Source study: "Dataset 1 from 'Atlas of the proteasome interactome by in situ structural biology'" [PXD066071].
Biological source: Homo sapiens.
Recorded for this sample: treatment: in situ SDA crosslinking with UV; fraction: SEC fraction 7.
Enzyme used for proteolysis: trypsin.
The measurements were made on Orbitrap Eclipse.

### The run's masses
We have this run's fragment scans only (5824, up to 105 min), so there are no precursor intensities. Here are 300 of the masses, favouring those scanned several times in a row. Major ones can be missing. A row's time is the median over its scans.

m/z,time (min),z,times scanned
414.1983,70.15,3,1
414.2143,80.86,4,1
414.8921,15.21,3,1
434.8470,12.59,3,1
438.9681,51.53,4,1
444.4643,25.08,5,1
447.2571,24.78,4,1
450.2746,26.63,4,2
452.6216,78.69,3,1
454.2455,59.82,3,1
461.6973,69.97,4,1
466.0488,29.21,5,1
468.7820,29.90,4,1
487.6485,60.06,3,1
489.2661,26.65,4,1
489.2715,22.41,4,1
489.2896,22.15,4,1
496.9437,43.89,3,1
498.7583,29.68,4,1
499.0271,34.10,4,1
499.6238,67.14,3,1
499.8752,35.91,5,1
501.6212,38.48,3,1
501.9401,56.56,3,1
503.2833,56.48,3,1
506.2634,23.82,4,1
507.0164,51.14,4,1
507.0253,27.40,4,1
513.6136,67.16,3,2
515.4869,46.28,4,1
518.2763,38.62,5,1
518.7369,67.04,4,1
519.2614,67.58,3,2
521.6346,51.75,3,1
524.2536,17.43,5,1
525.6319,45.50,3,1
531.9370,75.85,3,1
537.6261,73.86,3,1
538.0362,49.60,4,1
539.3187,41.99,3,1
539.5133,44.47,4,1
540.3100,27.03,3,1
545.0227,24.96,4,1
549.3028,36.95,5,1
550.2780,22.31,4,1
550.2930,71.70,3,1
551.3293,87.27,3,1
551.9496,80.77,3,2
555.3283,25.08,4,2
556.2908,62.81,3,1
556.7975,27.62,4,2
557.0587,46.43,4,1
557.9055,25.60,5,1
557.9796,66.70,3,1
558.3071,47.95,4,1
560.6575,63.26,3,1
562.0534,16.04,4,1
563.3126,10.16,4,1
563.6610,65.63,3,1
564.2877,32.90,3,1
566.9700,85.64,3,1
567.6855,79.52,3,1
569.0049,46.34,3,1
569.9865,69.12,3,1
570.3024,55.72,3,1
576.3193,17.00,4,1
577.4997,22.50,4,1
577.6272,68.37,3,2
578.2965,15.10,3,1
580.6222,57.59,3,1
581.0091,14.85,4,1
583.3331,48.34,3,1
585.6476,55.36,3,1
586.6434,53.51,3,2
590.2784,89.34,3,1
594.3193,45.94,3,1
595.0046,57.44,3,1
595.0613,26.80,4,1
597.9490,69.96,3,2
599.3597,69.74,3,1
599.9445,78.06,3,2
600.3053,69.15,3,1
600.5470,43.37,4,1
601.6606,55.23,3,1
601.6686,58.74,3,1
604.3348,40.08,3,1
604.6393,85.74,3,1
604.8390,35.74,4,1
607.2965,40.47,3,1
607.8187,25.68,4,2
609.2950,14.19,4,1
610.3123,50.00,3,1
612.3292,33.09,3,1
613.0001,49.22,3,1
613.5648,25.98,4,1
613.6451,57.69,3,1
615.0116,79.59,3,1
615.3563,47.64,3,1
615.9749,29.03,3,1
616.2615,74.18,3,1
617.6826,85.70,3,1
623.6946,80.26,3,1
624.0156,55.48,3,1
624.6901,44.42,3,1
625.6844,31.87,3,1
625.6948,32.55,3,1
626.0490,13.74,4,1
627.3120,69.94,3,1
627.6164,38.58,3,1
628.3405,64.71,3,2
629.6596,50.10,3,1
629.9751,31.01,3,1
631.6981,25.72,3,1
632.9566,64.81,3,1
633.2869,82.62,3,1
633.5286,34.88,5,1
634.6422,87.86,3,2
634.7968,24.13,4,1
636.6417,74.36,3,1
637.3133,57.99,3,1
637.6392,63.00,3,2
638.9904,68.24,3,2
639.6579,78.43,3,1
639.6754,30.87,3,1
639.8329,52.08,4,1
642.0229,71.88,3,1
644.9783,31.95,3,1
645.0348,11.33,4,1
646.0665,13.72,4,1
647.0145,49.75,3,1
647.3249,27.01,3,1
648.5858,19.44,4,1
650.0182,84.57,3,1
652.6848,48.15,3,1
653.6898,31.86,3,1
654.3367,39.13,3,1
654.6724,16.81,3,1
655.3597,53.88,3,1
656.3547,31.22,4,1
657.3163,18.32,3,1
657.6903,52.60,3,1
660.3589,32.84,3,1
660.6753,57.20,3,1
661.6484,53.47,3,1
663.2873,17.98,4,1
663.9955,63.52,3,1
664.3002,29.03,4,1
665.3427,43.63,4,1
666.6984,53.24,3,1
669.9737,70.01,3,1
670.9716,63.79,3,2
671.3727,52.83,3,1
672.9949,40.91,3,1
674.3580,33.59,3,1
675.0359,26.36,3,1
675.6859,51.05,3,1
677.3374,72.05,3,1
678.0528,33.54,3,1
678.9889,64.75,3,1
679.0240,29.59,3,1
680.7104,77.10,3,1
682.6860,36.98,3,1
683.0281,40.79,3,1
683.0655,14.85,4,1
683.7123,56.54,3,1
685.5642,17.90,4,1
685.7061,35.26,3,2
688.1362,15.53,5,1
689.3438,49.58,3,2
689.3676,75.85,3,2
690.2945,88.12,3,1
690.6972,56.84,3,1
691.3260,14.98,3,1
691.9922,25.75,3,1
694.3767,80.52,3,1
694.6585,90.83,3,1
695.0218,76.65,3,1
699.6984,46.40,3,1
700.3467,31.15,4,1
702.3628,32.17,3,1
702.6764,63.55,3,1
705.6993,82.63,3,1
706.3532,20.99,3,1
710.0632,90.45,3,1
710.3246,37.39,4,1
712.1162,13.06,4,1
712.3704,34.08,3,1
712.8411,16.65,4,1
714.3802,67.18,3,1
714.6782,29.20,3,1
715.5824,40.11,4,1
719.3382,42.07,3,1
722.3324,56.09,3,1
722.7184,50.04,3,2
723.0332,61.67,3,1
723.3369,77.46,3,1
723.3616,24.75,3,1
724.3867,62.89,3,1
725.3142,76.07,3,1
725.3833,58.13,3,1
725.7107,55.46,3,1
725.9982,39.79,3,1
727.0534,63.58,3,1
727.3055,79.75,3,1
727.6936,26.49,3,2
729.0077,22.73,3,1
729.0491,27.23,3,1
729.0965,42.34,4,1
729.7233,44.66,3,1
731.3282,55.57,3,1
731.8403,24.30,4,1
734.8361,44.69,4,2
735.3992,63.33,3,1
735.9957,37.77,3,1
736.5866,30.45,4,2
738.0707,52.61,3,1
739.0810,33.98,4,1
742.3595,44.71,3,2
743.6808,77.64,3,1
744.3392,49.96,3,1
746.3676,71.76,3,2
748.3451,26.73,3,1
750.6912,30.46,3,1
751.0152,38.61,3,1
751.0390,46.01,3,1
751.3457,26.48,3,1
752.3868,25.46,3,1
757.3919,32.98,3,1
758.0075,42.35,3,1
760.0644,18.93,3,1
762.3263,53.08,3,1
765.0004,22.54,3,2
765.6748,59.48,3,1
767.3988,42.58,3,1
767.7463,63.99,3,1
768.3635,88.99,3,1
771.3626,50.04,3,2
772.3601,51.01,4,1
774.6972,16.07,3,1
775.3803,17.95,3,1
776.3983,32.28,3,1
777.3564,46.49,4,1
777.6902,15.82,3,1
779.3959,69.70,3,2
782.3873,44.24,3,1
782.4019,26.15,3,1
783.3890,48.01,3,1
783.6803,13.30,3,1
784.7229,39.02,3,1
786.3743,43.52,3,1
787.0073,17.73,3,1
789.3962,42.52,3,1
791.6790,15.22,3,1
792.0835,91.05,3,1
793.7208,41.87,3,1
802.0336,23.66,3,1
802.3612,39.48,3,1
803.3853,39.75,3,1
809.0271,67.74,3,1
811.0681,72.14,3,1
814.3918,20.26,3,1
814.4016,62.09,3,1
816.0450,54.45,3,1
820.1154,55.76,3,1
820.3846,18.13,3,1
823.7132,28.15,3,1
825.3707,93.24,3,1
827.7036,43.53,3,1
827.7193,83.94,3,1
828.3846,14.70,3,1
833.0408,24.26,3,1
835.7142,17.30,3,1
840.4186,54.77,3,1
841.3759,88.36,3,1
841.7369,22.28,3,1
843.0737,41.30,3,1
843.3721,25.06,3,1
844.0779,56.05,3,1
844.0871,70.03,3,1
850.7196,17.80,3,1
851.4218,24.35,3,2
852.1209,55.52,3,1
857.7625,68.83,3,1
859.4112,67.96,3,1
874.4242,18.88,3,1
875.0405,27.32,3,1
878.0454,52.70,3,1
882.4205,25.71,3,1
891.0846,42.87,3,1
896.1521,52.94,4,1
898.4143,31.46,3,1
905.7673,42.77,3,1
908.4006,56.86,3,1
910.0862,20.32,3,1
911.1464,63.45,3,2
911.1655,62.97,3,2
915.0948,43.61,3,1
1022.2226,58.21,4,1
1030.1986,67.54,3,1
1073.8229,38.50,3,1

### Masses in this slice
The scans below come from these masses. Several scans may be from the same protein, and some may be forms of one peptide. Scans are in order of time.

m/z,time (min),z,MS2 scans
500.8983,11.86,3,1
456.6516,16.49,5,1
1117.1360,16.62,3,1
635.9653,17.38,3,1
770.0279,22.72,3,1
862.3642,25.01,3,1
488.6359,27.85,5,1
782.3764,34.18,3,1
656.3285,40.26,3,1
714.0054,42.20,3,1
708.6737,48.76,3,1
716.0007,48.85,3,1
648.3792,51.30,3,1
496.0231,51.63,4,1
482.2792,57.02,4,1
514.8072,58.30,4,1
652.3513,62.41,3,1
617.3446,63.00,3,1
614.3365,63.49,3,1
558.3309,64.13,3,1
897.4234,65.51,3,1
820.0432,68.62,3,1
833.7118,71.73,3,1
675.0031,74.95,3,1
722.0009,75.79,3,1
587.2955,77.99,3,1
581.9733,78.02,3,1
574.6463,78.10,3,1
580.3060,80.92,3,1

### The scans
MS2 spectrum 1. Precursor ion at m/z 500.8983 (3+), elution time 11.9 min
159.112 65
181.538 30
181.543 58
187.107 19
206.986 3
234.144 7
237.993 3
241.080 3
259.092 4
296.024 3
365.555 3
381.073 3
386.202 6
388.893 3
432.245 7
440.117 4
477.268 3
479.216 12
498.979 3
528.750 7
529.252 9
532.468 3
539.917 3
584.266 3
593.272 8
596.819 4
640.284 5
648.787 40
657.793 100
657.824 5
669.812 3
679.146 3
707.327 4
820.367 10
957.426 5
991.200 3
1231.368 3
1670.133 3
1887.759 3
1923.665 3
Peak labels:
234.144 → y2+ +SK
432.245 → y4+ +PT
820.367 → y8+
957.426 → y9+ +H
479.216 → y9++
528.750 → y10++ +V
593.272 → y11++ +E
657.793 → y12++ +E
707.327 → y13++ +V
187.107 → b2+ +SV
584.266 → y11-H2O++
648.787 → y12-H2O++
159.112 → a2+
241.080 → int. EE-H2O
259.092 → int. EE
Assignment: SVEEVHDDGTPTSK 99%

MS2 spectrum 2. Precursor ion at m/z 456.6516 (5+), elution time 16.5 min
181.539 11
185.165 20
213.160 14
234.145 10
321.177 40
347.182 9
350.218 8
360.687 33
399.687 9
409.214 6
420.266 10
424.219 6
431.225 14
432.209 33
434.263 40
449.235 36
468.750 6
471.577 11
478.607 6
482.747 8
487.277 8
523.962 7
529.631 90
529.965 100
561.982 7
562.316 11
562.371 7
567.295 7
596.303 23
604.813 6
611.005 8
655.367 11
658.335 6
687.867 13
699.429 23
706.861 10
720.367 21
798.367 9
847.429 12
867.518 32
Peak labels:
234.145 → y2+ +SK
321.177 → y3+ +S
449.235 → y4+ +Q
596.303 → y5+ +F
347.182 → y6++ +P
847.429 → y8+ +PG
424.219 → y8++
658.335 → y12++
706.861 → y13++ +P
471.577 → y13+++
213.160 → b2+ +IV
562.371 → b5+ +VHL
699.429 → b6+ +H
350.218 → b6++
867.518 → b8+ +PA
434.263 → b8++
529.631 → b15+++
561.982 → b16+++ +P
611.005 → b17+++ +F
431.225 → y4-H2O+
432.209 → y4-NH3+
185.165 → a2+
487.277 → int. VHLH
529.965 → b15+++ isotope
562.316 → b16+++ isotope
Assignment: IVVHLHPAPPNKEPGPFQSSK 99%

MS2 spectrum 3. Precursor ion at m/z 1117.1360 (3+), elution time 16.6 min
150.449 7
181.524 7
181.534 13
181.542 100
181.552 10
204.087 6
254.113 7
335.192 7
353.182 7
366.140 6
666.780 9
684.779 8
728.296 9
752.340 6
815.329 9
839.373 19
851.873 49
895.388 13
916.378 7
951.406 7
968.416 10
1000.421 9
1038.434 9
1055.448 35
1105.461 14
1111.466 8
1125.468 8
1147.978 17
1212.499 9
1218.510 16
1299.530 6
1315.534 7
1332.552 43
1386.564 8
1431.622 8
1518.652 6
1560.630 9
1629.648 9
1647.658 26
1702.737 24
Peak labels:
335.192 → y3+ +STK
752.340 → y7+
839.373 → y8+ +S
968.416 → y9+ +E
1055.448 → y10+ +S
1218.510 → y11+ +Y
1332.552 → y12+ +N
666.780 → y12++
1431.622 → y13+ +V
1518.652 → y14+ +S
1702.737 → y16+ +PS
851.873 → y16++
895.388 → y17++ +S
951.406 → b10+
1038.434 → b11+ +S
1125.468 → b12+ +S
1212.499 → b13+ +S
1299.530 → b14+ +S
1386.564 → b15+ +S
1560.630 → b17+ +SS
1647.658 → b18+ +S
1315.534 → y12-NH3+
1147.978 → y23-NH3++
1629.648 → b18-H2O+
1111.466 → p-NH3+++
353.182 → int. PAPS
Assignment: YPAPSSSSSSSSSSSSSSPSSVNYSESNSTDSTK 95%

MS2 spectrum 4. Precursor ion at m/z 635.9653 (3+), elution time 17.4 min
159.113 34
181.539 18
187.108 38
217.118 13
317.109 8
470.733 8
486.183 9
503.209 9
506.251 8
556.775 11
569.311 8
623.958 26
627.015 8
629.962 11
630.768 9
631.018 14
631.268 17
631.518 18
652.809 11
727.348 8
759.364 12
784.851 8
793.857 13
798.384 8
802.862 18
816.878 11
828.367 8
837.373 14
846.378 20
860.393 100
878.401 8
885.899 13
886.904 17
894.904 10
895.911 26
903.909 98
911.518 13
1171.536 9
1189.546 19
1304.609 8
Peak labels:
217.118 → y2+ +TP
1304.609 → y12+
652.809 → y12++
759.364 → y14++ +NV
816.878 → y15++ +D
860.393 → y16++ +S
903.909 → y17++ +S
187.108 → b2+ +VS
503.209 → b5+ +SDN
895.911 → b17++
894.904 → y17-H2O++
486.183 → b5-NH3+
886.904 → b17-H2O++
159.113 → a2+
629.962 → p-H2O+++
317.109 → int. SDN
Assignment: VSSDNVADLHEKYSGSTP 90%

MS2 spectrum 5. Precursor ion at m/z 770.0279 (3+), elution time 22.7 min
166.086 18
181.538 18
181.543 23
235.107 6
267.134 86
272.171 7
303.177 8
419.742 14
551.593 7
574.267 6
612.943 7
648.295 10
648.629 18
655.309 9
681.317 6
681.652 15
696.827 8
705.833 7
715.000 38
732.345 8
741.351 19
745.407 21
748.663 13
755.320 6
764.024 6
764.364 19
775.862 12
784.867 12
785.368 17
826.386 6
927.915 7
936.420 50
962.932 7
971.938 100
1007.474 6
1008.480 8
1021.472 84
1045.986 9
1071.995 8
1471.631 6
Peak labels:
166.086 → y1+ +F
267.134 → y2+ +T
1008.480 → b8+
655.309 → b11++ +SVD
705.833 → b12++ +T
741.351 → b13++ +A
784.867 → b14++ +S
936.420 → b17++ +TSD
971.938 → b18++ +A
1021.472 → b19++ +V
1071.995 → b20++ +T
696.827 → b12-H2O++
732.345 → b13-H2O++
775.862 → b14-H2O++
826.386 → b15-H2O++
927.915 → b17-NH3++
962.932 → b18-H2O++
764.024 → p-H2O+++
785.368 → b14++ isotope
Assignment: SRQELEQHSVDTASTSDAVTF 90%

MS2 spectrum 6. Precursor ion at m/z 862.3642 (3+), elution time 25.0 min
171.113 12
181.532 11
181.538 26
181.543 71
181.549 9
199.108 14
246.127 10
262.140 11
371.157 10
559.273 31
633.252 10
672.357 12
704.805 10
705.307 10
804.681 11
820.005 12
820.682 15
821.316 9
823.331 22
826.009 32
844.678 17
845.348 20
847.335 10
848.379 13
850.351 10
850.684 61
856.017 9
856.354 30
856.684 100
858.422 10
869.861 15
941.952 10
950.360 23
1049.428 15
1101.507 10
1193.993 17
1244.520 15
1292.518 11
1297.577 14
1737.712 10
Peak labels:
262.140 → y2+ +DK
821.316 → y7+
950.360 → y8+ +E
1049.428 → y9+ +V
1292.518 → y11+ +DQ
1737.712 → y15+
1193.993 → y21++
1244.520 → y22++ +T
199.108 → b2+ +PT
371.157 → b4+ +GD
633.252 → b6+ +FD
848.379 → b8+ +SK
704.805 → b13++
171.113 → a2+
856.684 → p-NH3+++
705.307 → b13++ isotope
Assignment: PTGDFDSKPSW[Trp->Kynurenin]ADQVEEEGEDDK 85% / something else 15%

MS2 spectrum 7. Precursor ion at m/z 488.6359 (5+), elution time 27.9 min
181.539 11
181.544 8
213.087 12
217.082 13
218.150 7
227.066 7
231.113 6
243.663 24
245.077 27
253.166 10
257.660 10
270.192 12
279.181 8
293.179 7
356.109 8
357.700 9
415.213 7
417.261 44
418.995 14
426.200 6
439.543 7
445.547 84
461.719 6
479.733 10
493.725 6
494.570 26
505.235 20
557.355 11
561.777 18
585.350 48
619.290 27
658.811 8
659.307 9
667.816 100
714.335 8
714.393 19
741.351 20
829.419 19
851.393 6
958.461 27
Peak labels:
218.150 → y2+ +AK
714.335 → y6+
851.393 → y7+ +H
426.200 → y7++
461.719 → y8++ +A
505.235 → y9++ +S
561.777 → y10++ +L
619.290 → y11++ +D
667.816 → y12++ +P
445.547 → y12+++
741.351 → y13++ +F
494.570 → y13+++
270.192 → b2+ +LR
417.261 → b3+ +F
257.660 → b4++ +P
585.350 → b5+ +A
293.179 → b5++
714.393 → b6+ +E
357.700 → b6++
829.419 → b7+ +D
415.213 → b7++
958.461 → b8+ +E
479.733 → b8++
659.307 → b11++ +FPD
658.811 → y12-H2O++
253.166 → b2-NH3+
557.355 → a5+
213.087 → int. PD
217.082 → int. ED-CO
227.066 → int. ED-H2O
245.077 → int. ED
Assignment: LRFPAEDEFPDLSAHNNHMAK 99%

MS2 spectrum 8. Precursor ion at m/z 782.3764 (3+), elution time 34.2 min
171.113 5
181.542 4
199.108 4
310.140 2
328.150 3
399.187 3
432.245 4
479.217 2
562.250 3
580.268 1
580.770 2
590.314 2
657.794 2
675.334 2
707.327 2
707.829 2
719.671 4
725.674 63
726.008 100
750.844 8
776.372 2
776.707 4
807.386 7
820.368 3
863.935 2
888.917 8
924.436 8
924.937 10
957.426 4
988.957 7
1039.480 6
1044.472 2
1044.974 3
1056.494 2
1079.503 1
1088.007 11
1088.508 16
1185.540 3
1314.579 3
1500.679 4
Compared with scan 1, this peptide measures about 844.43 Da heavier. The peaks in common include scan 1's y4+, y8+, y9+, y9++, y12++ and y13++.
Peak labels:
432.245 → y4+
590.314 → y6+ +GT
820.368 → y8+ +DD
957.426 → y9+ +H
479.217 → y9++
1056.494 → y10+ +V
1185.540 → y11+ +E
1314.579 → y12+ +E
657.794 → y12++
707.327 → y13++ +V
1500.679 → y14+ +S
750.844 → y14++
807.386 → y15++ +I
888.917 → y16++ +Y
924.436 → y17++ +A
988.957 → y18++ +E
1039.480 → y19++ +T
1088.007 → y20++ +P
725.674 → y20+++
171.113 → b2+ +GL
1079.503 → y20-NH3++
776.372 → p-H2O+++
776.707 → p-NH3+++
310.140 → int. PTE-H2O
328.150 → int. PTE
399.187 → int. PTEA
562.250 → int. PTEAY
675.334 → int. PTEAYI
707.829 → y13++ isotope
726.008 → y20+++ isotope
924.937 → y17++ isotope
1088.508 → y20++ isotope
Assignment: GLPTEAYISVEEVHDDGTPTSK 99%

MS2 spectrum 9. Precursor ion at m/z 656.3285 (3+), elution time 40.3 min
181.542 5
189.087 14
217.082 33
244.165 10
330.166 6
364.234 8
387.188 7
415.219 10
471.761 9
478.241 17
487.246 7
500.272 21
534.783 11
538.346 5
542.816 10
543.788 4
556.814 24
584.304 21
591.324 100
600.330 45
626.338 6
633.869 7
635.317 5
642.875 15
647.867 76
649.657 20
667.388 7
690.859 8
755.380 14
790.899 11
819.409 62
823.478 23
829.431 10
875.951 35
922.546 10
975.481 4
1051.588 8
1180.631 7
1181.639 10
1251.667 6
Peak labels:
538.346 → y4+
667.388 → y5+ +E
823.478 → y7+ +GV
922.546 → y8+ +V
1051.588 → y9+ +E
1180.631 → y10+ +E
1251.667 → y11+ +A
626.338 → y11++
690.859 → y12++ +E
755.380 → y13++ +E
790.899 → y14++ +A
819.409 → y15++ +G
875.951 → y16++ +I
584.304 → y16+++
217.082 → b2+ +SE
330.166 → b3+ +I
387.188 → b4+ +G
189.087 → a2+
364.234 → int. HLL
1181.639 → y10+ isotope
Assignment: SEIGAEEAEEVGVEHLLR 99%

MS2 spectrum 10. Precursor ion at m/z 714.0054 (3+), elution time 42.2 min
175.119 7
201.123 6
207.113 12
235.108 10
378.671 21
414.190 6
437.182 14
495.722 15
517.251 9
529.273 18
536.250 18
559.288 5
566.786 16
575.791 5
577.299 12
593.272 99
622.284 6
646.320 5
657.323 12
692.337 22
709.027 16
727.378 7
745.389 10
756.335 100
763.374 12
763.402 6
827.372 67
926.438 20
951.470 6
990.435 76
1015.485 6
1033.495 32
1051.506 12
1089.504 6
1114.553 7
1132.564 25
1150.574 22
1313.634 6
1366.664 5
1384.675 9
Peak labels:
175.119 → y1+ +R
437.182 → y3+ +M[Oxidation]D
536.250 → y4+ +V
593.272 → y5+ +G
756.335 → y6+ +Y
378.671 → y6++
827.372 → y7+ +A
414.190 → y7++
990.435 → y8+ +Y
495.722 → y8++
1089.504 → y9+ +V
201.123 → b2+ +IS
577.299 → b6+
763.402 → b8+ +SV
1051.506 → b12+
1150.574 → b13+ +V
1313.634 → b14+ +Y
1384.675 → b15+ +A
529.273 → y5-CH4SO+
692.337 → y6-CH4SO+
763.374 → y7-CH4SO+
926.438 → y8-CH4SO+
559.288 → b6-H2O+
646.320 → b7-H2O+
745.389 → b8-H2O+
1033.495 → b12-H2O+
1132.564 → b13-H2O+
1366.664 → b15-H2O+
207.113 → int. FS-CO
235.108 → int. FS
Assignment: ISGATFSVGSGSVYAYGVM[Oxidation]DR 99%

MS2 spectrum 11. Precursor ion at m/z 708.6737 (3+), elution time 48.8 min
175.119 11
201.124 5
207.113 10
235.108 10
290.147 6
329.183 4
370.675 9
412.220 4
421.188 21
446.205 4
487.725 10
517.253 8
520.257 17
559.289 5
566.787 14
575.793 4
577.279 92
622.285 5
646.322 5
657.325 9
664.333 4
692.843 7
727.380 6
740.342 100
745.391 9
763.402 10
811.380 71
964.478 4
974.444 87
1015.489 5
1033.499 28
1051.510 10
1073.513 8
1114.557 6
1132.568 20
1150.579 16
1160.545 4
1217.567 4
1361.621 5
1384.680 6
Compared with scan 10, the neutral mass is about 16.00 Da lighter. The peaks in common include that scan's b2+, b8+, b12+, b13+, b15+ and y1+. Moved by the same mass, divided by the ion's charge: scan 10's y3+ to 421.188, y4+ to 520.257, y5+ to 577.279, y6+ to 740.342, y6++ to 370.675.
Peak labels:
175.119 → y1+ +R
290.147 → y2+ +D
421.188 → y3+ +M
520.257 → y4+ +V
577.279 → y5+ +G
740.342 → y6+ +Y
370.675 → y6++
811.380 → y7+ +A
974.444 → y8+ +Y
487.725 → y8++
1073.513 → y9+ +V
1160.545 → y10+ +S
1217.567 → y11+ +G
1361.621 → y13+ +GS
201.124 → b2+ +IS
329.183 → b4+ +GA
664.333 → b7+ +TFS
763.402 → b8+ +V
964.478 → b11+ +GSG
1051.510 → b12+ +S
1150.579 → b13+ +V
1384.680 → b15+ +YA
412.220 → b5-H2O+
559.289 → b6-H2O+
646.322 → b7-H2O+
745.391 → b8-H2O+
1033.499 → b12-H2O+
1132.568 → b13-H2O+
207.113 → int. FS-CO
235.108 → int. FS
Assignment: ISGATFSVGSGSVYAYGVMDR 99%

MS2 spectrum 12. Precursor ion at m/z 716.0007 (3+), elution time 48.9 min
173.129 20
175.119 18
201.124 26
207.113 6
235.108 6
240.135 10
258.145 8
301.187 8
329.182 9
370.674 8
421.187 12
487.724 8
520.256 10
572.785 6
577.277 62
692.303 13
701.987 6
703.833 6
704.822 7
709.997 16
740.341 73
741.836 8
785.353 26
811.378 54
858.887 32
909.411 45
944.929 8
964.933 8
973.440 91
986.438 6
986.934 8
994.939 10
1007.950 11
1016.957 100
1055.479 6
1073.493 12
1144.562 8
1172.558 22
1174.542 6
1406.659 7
Peak labels: none
Assignment: none found

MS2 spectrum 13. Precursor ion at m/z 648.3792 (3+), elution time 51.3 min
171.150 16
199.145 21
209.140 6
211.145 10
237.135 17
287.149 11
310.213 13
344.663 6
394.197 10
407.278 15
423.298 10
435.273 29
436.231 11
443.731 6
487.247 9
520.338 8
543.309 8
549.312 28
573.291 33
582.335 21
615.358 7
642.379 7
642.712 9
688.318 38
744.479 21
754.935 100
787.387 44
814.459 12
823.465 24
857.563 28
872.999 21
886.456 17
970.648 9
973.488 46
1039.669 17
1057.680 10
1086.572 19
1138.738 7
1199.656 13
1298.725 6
Peak labels:
436.231 → y3+ +FNR
573.291 → y4+ +H
287.149 → y4++
688.318 → y5+ +D
344.663 → y5++
787.387 → y6+ +V
394.197 → y6++
886.456 → y7+ +V
443.731 → y7++
973.488 → y8+ +S
487.247 → y8++
1086.572 → y9+ +L
1199.656 → y10+ +L
1298.725 → y11+ +V
754.935 → y13++ +PL
823.465 → y14++ +H
549.312 → y14+++
872.999 → y15++ +V
582.335 → y15+++
615.358 → y16+++ +V
199.145 → b2+ +VV
435.273 → b4+ +VH
744.479 → b7+ +PLV
857.563 → b8+ +L
970.648 → b9+ +L
1057.680 → b10+ +S
814.459 → y14-H2O++
1039.669 → b10-H2O+
520.338 → b10-H2O++
1138.738 → b11-H2O+
171.150 → a2+
407.278 → a4+
642.379 → p-H2O+++
209.140 → int. VH-CO
211.145 → int. PL
237.135 → int. VH
310.213 → int. PLV
423.298 → int. PLVL
642.712 → p-H2O+++ isotope
Assignment: VVVHPLVLLSVVDHFNR 99%

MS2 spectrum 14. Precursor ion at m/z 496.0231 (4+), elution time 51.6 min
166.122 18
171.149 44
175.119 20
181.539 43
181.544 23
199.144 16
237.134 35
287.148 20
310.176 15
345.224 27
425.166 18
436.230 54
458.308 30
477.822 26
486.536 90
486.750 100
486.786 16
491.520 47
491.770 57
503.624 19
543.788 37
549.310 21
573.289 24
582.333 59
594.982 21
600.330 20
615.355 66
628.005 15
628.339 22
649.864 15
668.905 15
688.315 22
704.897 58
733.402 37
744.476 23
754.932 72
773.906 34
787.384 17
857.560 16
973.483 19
Peak labels: none
Assignment: no peptide assigned

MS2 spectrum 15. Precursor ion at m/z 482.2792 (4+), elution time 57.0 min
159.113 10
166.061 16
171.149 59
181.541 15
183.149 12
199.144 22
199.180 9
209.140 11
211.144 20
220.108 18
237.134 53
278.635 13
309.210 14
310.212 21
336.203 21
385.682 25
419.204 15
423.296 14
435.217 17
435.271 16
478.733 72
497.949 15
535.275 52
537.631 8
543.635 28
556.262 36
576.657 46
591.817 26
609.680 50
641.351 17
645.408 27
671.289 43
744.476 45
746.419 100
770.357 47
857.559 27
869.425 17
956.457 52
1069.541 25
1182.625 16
Compared with scan 13, this peptide measures about 17.03 Da lighter. Recurring here: scan 13's b2+, b4+, b7+ and b8+. Moved by the same mass, divided by the ion's charge: that scan's y3+ to 419.204, y4+ to 556.262, y4++ to 278.635, y5+ to 671.289, y6+ to 770.357.
Peak labels:
419.204 → y3+ +FN[Ammonia-loss]R
556.262 → y4+ +H
278.635 → y4++
671.289 → y5+ +D
770.357 → y6+ +V
385.682 → y6++
869.425 → y7+ +V
435.217 → y7++
956.457 → y8+ +S
478.733 → y8++
1069.541 → y9+ +L
535.275 → y9++
1182.625 → y10+ +L
591.817 → y10++
641.351 → y11++ +V
746.419 → y13++ +PL
497.949 → y13+++
543.635 → y14+++ +H
576.657 → y15+++ +V
609.680 → y16+++ +V
199.144 → b2+ +VV
435.271 → b4+ +VH
645.408 → b6+ +PL
744.476 → b7+ +V
857.559 → b8+ +L
171.149 → a2+
183.149 → int. PL-CO
209.140 → int. VH-CO
211.144 → int. PL
237.134 → int. VH
310.212 → int. PLV
336.203 → int. VVH
423.296 → int. PLVL
Assignment: VVVHPLVLLSVVDHFN[Ammonia-loss]R 70% / something else 30%

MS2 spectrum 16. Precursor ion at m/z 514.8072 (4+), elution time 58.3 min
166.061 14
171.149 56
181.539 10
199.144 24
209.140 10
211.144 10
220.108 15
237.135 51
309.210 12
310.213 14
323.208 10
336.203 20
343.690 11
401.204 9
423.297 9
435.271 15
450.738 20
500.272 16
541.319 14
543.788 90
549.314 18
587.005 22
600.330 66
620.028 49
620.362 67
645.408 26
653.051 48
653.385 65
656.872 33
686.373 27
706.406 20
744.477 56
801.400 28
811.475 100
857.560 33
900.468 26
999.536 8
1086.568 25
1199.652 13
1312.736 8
Compared with scan 13, the neutral mass is about 113.08 Da heavier. Shared peaks include that scan's b2+, b4+, b7+ and b8+. Shifted by that mass, divided by the ion's charge: scan 13's y3+ to 549.314 (y4+ here), y4+ to 686.373 (y5+ here), y4++ to 343.690 (y5++ here), y5+ to 801.400 (y6+ here), y5++ to 401.204 (y6++ here).
Peak labels:
549.314 → y4+
686.373 → y5+ +H
343.690 → y5++
801.400 → y6+ +D
401.204 → y6++
900.468 → y7+ +V
450.738 → y7++
999.536 → y8+ +V
500.272 → y8++
1086.568 → y9+ +S
543.788 → y9++
1199.652 → y10+ +L
600.330 → y10++
1312.736 → y11+ +L
656.872 → y11++
706.406 → y12++ +V
811.475 → y14++ +PL
541.319 → y14+++
587.005 → y15+++ +H
620.028 → y16+++ +V
653.051 → y17+++ +V
199.144 → b2+ +VV
435.271 → b4+ +VH
645.408 → b6+ +PL
323.208 → b6++
744.477 → b7+ +V
857.560 → b8+ +L
171.149 → a2+
209.140 → int. VH-CO
211.144 → int. PL
237.135 → int. VH
310.213 → int. PLV
336.203 → int. VVH
423.297 → int. PLVL
620.362 → y16+++ isotope
653.385 → y17+++ isotope
Assignment: VVVHPLVLLSVVDHFNRI 99%

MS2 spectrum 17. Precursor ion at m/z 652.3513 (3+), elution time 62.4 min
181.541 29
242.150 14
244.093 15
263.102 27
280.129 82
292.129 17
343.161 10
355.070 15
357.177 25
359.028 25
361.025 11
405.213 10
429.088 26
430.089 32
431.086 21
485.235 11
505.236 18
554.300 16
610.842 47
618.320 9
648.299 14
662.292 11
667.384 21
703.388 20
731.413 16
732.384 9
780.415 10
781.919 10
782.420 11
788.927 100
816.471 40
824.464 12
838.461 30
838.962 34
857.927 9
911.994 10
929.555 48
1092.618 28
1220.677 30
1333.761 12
Peak labels:
280.129 → y2+ +FN
703.388 → b6+
816.471 → b7+ +I
929.555 → b8+ +I
1092.618 → b9+ +Y
1220.677 → b10+ +Q
610.842 → b10++
1333.761 → b11+ +L
667.384 → b11++
731.413 → b12++ +Q
788.927 → b13++ +D
838.461 → b14++ +V
911.994 → b15++ +F
263.102 → y2-NH3+
780.415 → b13-NH3++
242.150 → int. QI
244.093 → int. QD
292.129 → int. YQ
343.161 → int. QDV
357.177 → int. LQD
405.213 → int. IYQ
485.235 → int. QLQD
838.962 → b14++ isotope
Assignment: LPINHQIIYQLQDVFN 99%

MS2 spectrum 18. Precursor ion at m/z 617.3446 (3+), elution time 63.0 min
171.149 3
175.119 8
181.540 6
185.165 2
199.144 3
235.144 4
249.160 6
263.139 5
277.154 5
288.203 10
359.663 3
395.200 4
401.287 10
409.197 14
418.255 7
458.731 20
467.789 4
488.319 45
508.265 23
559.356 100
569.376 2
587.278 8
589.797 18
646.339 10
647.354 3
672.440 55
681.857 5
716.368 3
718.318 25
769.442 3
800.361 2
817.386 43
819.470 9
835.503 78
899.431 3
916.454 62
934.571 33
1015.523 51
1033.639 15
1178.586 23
Peak labels:
175.119 → y1+ +R
288.203 → y2+ +I
401.287 → y3+ +L
488.319 → y4+ +S
559.356 → y5+ +A
672.440 → y6+ +L
835.503 → y7+ +Y
418.255 → y7++
934.571 → y8+ +V
467.789 → y8++
1033.639 → y9+ +V
587.278 → b5+
718.318 → b6+ +M
359.663 → b6++
817.386 → b7+ +V
409.197 → b7++
916.454 → b8+ +V
458.731 → b8++
1015.523 → b9+ +V
508.265 → b9++
1178.586 → b10+ +Y
589.797 → b10++
646.339 → b11++ +L
681.857 → b12++ +A
800.361 → b7-NH3+
899.431 → b8-NH3+
716.368 → b13-H2O++
171.149 → int. VV-CO
199.144 → int. VV
235.144 → int. VY-CO
249.160 → int. YL-CO
263.139 → int. VY
277.154 → int. YL
Assignment: KTNDQMVVVYLASLIR 99%

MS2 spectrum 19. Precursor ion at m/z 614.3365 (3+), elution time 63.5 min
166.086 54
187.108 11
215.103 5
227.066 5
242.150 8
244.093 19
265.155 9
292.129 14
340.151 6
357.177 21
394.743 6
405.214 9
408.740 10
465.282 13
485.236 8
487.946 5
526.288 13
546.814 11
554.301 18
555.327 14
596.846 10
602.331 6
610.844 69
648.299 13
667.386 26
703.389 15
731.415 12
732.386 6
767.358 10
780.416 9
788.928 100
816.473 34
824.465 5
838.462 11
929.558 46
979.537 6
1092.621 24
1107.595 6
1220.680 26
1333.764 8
Relative to scan 17, this peptide measures about 114.04 Da lighter. Recurring here: scan 17's b9+, b10+, b10++, b11+, b11++, b12++, b13++ and b14++. Moved by the same mass: that scan's y2+ to 166.086 (y1+ here).
Peak labels:
166.086 → y1+ +F
265.155 → y2+ +V
703.389 → b6+
816.473 → b7+ +I
408.740 → b7++
929.558 → b8+ +I
465.282 → b8++
1092.621 → b9+ +Y
546.814 → b9++
1220.680 → b10+ +Q
610.844 → b10++
1333.764 → b11+ +L
667.386 → b11++
731.415 → b12++ +Q
788.928 → b13++ +D
838.462 → b14++ +V
602.331 → b10-NH3++
780.416 → b13-NH3++
187.108 → int. DV-CO
215.103 → int. DV
242.150 → int. QI
244.093 → int. QD
292.129 → int. YQ
357.177 → int. LQD
405.214 → int. IYQ
485.236 → int. QLQD
Assignment: LPINHQIIYQLQDVF 99%

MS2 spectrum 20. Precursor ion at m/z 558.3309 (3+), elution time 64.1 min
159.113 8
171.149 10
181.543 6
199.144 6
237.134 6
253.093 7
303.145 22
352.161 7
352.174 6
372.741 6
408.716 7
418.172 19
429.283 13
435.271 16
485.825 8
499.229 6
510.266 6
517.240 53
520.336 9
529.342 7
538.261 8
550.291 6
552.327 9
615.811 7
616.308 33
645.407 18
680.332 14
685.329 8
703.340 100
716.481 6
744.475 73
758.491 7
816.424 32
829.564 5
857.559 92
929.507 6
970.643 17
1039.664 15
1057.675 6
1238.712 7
Relative to scan 13, the neutral mass is about 270.14 Da lighter. The peaks in common include that scan's b2+, b4+, b7+, b8+, b9+ and b10+. Moved by the same mass: scan 13's y4+ to 303.145 (y2+ here), y5+ to 418.172 (y3+ here), y6+ to 517.240 (y4+ here), y7+ to 616.308 (y5+ here), y8+ to 703.340 (y6+ here).
Peak labels:
303.145 → y2+ +HF
418.172 → y3+ +D
517.240 → y4+ +V
616.308 → y5+ +V
703.340 → y6+ +S
352.174 → y6++
816.424 → y7+ +L
408.716 → y7++
929.507 → y8+ +L
1238.712 → y11+ +PLV
199.144 → b2+ +VV
435.271 → b4+ +VH
645.407 → b6+ +PL
744.475 → b7+ +V
372.741 → b7++
857.559 → b8+ +L
429.283 → b8++
970.643 → b9+ +L
485.825 → b9++
1057.675 → b10+ +S
529.342 → b10++
499.229 → y4-H2O+
685.329 → y6-H2O+
1039.664 → b10-H2O+
520.336 → b10-H2O++
171.149 → a2+
716.481 → a7+
829.564 → a8+
552.327 → p-H2O+++
237.134 → int. VH
253.093 → int. DH
352.161 → int. VDH
Assignment: VVVHPLVLLSVVDHF 99%

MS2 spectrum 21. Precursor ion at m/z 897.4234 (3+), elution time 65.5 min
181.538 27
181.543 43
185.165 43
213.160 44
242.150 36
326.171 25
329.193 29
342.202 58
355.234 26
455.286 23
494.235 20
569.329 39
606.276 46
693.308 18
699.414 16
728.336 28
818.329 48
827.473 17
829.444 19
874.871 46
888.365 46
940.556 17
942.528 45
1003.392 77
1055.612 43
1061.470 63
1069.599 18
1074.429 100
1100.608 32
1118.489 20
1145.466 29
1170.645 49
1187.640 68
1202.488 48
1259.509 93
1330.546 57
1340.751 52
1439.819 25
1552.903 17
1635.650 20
Peak labels:
494.235 → y3+ +W[Trp->Kynurenin]ER
728.336 → y5+ +SF
888.365 → y6+ +C[Carbamidomethyl]
1003.392 → y7+ +D
1074.429 → y8+ +A
1145.466 → y9+ +A
1202.488 → y10+ +G
1259.509 → y11+ +G
1330.546 → y12+ +A
1635.650 → y15+ +GTM[Oxidation]
818.329 → y15++
874.871 → y16++ +L
1061.470 → y19++ +PYL
1118.489 → y20++ +N
213.160 → b2+ +VI
342.202 → b3+ +E
455.286 → b4+ +I
569.329 → b5+ +N
829.444 → b7+ +PY
942.528 → b8+ +L
1055.612 → b9+ +L
185.165 → a2+
Assignment: VIEINPYLLGTM[Oxidation]AGGAADC[Carbamidomethyl]SFW[Trp->Kynurenin]ER 85% / something else 15%

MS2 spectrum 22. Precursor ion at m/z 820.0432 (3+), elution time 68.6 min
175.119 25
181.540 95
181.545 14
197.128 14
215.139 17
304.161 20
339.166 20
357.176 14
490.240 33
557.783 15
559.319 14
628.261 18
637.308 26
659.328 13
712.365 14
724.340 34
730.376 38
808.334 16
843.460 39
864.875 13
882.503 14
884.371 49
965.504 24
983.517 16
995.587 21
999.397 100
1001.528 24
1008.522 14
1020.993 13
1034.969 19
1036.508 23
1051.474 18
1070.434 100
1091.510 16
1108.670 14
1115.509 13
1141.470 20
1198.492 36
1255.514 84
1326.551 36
Peak labels:
175.119 → y1+ +R
304.161 → y2+ +E
490.240 → y3+ +W
637.308 → y4+ +F
724.340 → y5+ +S
884.371 → y6+ +C[Carbamidomethyl]
999.397 → y7+ +D
1070.434 → y8+ +A
1141.470 → y9+ +A
1198.492 → y10+ +G
1255.514 → y11+ +G
628.261 → y11++
1326.551 → y12+ +A
808.334 → y15++ +GTM
864.875 → y16++ +L
1051.474 → y19++ +PYL
357.176 → b3+ +EIN
730.376 → b6+ +PYL
843.460 → b7+ +L
1001.528 → b9+ +GT
339.166 → b3-H2O+
712.365 → b6-H2O+
983.517 → b9-H2O+
215.139 → a2+
Assignment: EINPYLLGTMAGGAADC[Carbamidomethyl]SFWER 99%

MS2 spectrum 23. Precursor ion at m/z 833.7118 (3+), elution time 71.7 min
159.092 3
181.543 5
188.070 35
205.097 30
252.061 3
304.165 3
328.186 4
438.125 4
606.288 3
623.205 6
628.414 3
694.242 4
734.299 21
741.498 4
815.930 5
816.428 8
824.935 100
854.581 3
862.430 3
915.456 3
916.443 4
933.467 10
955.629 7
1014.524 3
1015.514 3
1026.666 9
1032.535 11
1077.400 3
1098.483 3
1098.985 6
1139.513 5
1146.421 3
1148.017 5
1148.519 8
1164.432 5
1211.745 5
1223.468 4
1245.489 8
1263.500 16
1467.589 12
Peak labels:
205.097 → y1+ +W
304.165 → y2+ +V
1223.468 → y10+
1467.589 → y12+ +PF
734.299 → y12++
328.186 → b3+ +VLD
862.430 → b8+
933.467 → b9+ +A
1032.535 → b10+ +V
1098.483 → b20++
1148.017 → b21++ +V
915.456 → b9-H2O+
916.443 → b9-NH3+
1014.524 → b10-H2O+
1015.514 → b10-NH3+
1139.513 → b21-NH3++
159.092 → immonium W
1098.985 → b20++ isotope
1148.519 → b21++ isotope
Assignment: VLDVSNSFAVPFDEDDKDDSVW 90%

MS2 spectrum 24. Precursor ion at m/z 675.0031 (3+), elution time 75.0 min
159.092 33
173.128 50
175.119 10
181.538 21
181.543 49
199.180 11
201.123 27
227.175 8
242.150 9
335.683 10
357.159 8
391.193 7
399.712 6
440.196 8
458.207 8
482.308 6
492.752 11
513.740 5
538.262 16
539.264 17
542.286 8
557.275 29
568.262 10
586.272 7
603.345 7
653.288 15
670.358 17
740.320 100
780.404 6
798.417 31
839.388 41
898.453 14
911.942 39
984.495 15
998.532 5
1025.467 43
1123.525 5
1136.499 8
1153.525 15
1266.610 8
Peak labels:
175.119 → y1+ +R
391.193 → y3+ +SE
538.262 → y4+ +F
653.288 → y5+ +D
740.320 → y6+ +S
839.388 → y7+ +V
1025.467 → y8+ +W
1153.525 → y9+ +Q
1266.610 → y10+ +I
911.942 → y16++
201.123 → b2+ +TV
557.275 → b6+
998.532 → b10+
1136.499 → y9-NH3+
568.262 → y9-H2O++
539.264 → b6-H2O+
173.128 → a2+
242.150 → int. IQ
357.159 → int. PAGM
458.207 → int. PAGMT
159.092 → immonium W
Assignment: TVPAGMTVIQWVSDFSER 99%

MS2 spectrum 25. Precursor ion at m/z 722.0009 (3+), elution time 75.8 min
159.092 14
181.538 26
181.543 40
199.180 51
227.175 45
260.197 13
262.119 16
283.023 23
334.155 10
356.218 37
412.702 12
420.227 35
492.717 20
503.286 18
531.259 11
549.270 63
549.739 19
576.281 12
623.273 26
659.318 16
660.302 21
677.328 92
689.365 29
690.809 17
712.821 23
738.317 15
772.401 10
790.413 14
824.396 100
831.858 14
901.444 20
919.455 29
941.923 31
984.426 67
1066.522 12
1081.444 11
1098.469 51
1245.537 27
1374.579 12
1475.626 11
Peak labels:
260.197 → y2+ +LK
420.227 → y3+ +C[Carbamidomethyl]
549.270 → y4+ +E
677.328 → y5+ +Q
824.396 → y6+ +F
412.702 → y6++
984.426 → y7+ +C[Carbamidomethyl]
492.717 → y7++
1098.469 → y8+ +N
549.739 → y8++
1245.537 → y9+ +F
623.273 → y9++
1374.579 → y10+ +E
1475.626 → y11+ +T
738.317 → y11++
227.175 → b2+ +IL
356.218 → b3+ +E
503.286 → b4+ +F
689.365 → b5+ +W
790.413 → b6+ +T
919.455 → b7+ +E
1066.522 → b8+ +F
531.259 → y4-H2O+
659.318 → y5-H2O+
660.302 → y5-NH3+
1081.444 → y8-NH3+
772.401 → b6-H2O+
901.444 → b7-H2O+
199.180 → a2+
262.119 → int. FN
334.155 → int. FW
576.281 → int. LEFW
159.092 → immonium W
Assignment: ILEFWTEFNC[Carbamidomethyl]FQEC[Carbamidomethyl]LK 99%

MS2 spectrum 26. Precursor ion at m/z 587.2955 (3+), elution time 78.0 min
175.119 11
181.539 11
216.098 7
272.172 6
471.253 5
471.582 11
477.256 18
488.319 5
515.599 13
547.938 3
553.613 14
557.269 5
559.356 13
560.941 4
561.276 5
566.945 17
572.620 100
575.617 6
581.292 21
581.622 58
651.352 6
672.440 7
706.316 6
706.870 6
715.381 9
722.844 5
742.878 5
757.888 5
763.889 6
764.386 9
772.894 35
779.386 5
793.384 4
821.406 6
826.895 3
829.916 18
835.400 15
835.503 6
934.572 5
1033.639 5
Peak labels: none
Assignment: not identified

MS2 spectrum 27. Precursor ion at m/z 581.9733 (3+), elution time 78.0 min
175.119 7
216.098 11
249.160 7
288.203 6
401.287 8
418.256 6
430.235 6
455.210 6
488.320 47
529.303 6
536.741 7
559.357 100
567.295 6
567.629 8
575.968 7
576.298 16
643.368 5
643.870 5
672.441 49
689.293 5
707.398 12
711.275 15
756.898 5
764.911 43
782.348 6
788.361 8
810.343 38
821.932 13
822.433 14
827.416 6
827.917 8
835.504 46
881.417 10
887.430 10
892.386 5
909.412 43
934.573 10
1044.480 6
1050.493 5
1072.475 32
Peak labels: none
Assignment: no confident match

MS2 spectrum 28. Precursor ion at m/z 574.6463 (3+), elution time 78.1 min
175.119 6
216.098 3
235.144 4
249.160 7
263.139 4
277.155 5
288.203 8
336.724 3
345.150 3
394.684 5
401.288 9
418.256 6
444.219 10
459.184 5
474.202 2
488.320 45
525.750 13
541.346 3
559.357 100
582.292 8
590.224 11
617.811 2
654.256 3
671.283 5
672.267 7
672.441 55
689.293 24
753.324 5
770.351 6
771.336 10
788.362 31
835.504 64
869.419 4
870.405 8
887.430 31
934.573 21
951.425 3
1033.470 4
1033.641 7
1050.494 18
Relative to scan 18, the neutral mass is about 128.09 Da lighter. Shared peaks include that scan's y3+, y4+, y5+, y6+, y7+, y7++, y8+ and y9+. Moved by the same mass: that scan's b5+ to 459.184 (b4+ here), b6+ to 590.224 (b5+ here), b7+ to 689.293 (b6+ here), b8+ to 788.362 (b7+ here), b9+ to 887.430 (b8+ here).
Peak labels:
175.119 → y1+ +R
288.203 → y2+ +I
401.288 → y3+ +L
488.320 → y4+ +S
559.357 → y5+ +A
672.441 → y6+ +L
336.724 → y6++
835.504 → y7+ +Y
418.256 → y7++
934.573 → y8+ +V
1033.641 → y9+ +V
216.098 → b2+ +TN
459.184 → b4+ +DQ
590.224 → b5+ +M
689.293 → b6+ +V
788.362 → b7+ +V
887.430 → b8+ +V
1050.494 → b9+ +Y
541.346 → y5-H2O+
671.283 → b6-H2O+
672.267 → b6-NH3+
770.351 → b7-H2O+
771.336 → b7-NH3+
869.419 → b8-H2O+
870.405 → b8-NH3+
1033.470 → b9-NH3+
235.144 → int. VY-CO
249.160 → int. YL-CO
263.139 → int. VY
277.155 → int. YL
474.202 → int. DQMV
Assignment: TNDQMVVVYLASLIR 99%

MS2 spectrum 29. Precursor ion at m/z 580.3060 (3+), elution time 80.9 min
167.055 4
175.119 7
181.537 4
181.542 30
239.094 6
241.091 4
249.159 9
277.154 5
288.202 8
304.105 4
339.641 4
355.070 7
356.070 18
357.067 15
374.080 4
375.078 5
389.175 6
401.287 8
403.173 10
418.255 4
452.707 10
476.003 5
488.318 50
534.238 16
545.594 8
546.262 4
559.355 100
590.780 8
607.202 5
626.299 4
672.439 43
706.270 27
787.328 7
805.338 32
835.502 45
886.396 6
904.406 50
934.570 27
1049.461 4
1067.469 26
Compared with scan 28, the neutral mass is about 16.98 Da heavier. Shared peaks include that scan's y2+, y3+, y4+, y5+, y6+, y7+, y7++ and y8+. Shifted by that mass: that scan's b5+ to 607.202, b6+ to 706.270, b7+ to 805.338, b8+ to 904.406, b9+ to 1067.469.
Peak labels:
175.119 → y1+ +R
288.202 → y2+ +I
401.287 → y3+ +L
488.318 → y4+ +S
559.355 → y5+ +A
672.439 → y6+ +L
835.502 → y7+ +Y
418.255 → y7++
934.570 → y8+ +V
607.202 → b5+
706.270 → b6+ +V
805.338 → b7+ +V
904.406 → b8+ +V
1067.469 → b9+ +Y
787.328 → b7-H2O+
886.396 → b8-H2O+
1049.461 → b9-H2O+
249.159 → int. YL-CO
277.154 → int. YL
Assignment: TN[Deamidated]DQM[Oxidation]VVVYLASLIR 80% / TNDQ[Deamidated]M[Oxidation]VVVYLASLIR 15%

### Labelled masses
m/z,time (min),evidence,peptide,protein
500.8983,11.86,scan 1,SVEEVHDDGTPTSK,PSMD7
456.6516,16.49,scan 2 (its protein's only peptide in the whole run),IVVHLHPAPPNKEPGPFQSSK,VPS36 (rests on one peptide)
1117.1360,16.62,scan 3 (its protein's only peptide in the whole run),YPAPSSSSSSSSSSSSSSPSSVNYSESNSTDSTK,RANBP10 (rests on one peptide)
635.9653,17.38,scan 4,VSSDNVADLHEKYSGSTP,PSMB5
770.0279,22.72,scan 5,SRQELEQHSVDTASTSDAVTF,DYNC1H1
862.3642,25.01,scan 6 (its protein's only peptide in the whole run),PTGDFDSKPSW[Trp->Kynurenin]ADQVEEEGEDDK,EIF3G (rests on one peptide)
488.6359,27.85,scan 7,LRFPAEDEFPDLSAHNNHMAK,CKB
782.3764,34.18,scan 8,GLPTEAYISVEEVHDDGTPTSK,PSMD7
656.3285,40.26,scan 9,SEIGAEEAEEVGVEHLLR,PSMD7
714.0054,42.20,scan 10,ISGATFSVGSGSVYAYGVM[Oxidation]DR,PSMB5
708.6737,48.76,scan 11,ISGATFSVGSGSVYAYGVMDR,PSMB5
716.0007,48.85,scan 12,unlabelled,-
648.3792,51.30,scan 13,VVVHPLVLLSVVDHFNR,PSMD7
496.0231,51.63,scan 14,unlabelled,-
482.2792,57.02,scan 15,VVVHPLVLLSVVDHFN[Ammonia-loss]R (uncertain),"PSMD7, if the peptide is right"
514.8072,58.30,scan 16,VVVHPLVLLSVVDHFNRI,PSMD7
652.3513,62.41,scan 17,LPINHQIIYQLQDVFN,PSMD7
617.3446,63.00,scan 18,KTNDQMVVVYLASLIR,PSMD7
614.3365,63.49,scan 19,LPINHQIIYQLQDVF,PSMD7
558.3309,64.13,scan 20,VVVHPLVLLSVVDHF,PSMD7
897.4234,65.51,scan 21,VIEINPYLLGTM[Oxidation]AGGAADC[Carbamidomethyl]SFW[Trp->Kynurenin]ER,PSMB5
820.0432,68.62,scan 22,EINPYLLGTMAGGAADC[Carbamidomethyl]SFWER,PSMB5
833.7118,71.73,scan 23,VLDVSNSFAVPFDEDDKDDSVW,PSMD7
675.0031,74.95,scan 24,TVPAGMTVIQWVSDFSER,DYNC1H1
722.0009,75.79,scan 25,ILEFWTEFNC[Carbamidomethyl]FQEC[Carbamidomethyl]LK,IARS1
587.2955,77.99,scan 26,unlabelled,-
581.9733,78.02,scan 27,unlabelled,-
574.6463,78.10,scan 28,TNDQMVVVYLASLIR,PSMD7
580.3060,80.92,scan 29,TN[Deamidated]DQM[Oxidation]VVVYLASLIR (site uncertain),PSMD7

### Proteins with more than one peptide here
- Scans 1, 8, 9, 13, 16, 17, 18, 19, 20, 23, 28 and 29: 11 peptides of 26S proteasome non-ATPase regulatory subunit 7 (PSMD7, P51665). These scans cover residues 9-26, 47-68, 132-153, 160-177, 220-235 and 252-267 of its 324 residues. Scan 15 may belong here too.
- Scans 4, 10, 11, 21 and 22: 4 peptides of Proteasome subunit beta type-5 (PSMB5, P28074). These scans cover residues 93-116, 180-200 and 246-263 of its 263 residues.
- Scans 5 and 24: 2 peptides of Cytoplasmic dynein 1 heavy chain 1 (DYNC1H1, Q14204). These scans cover residues 1149-1169 and 4468-4485 of its 4646 residues.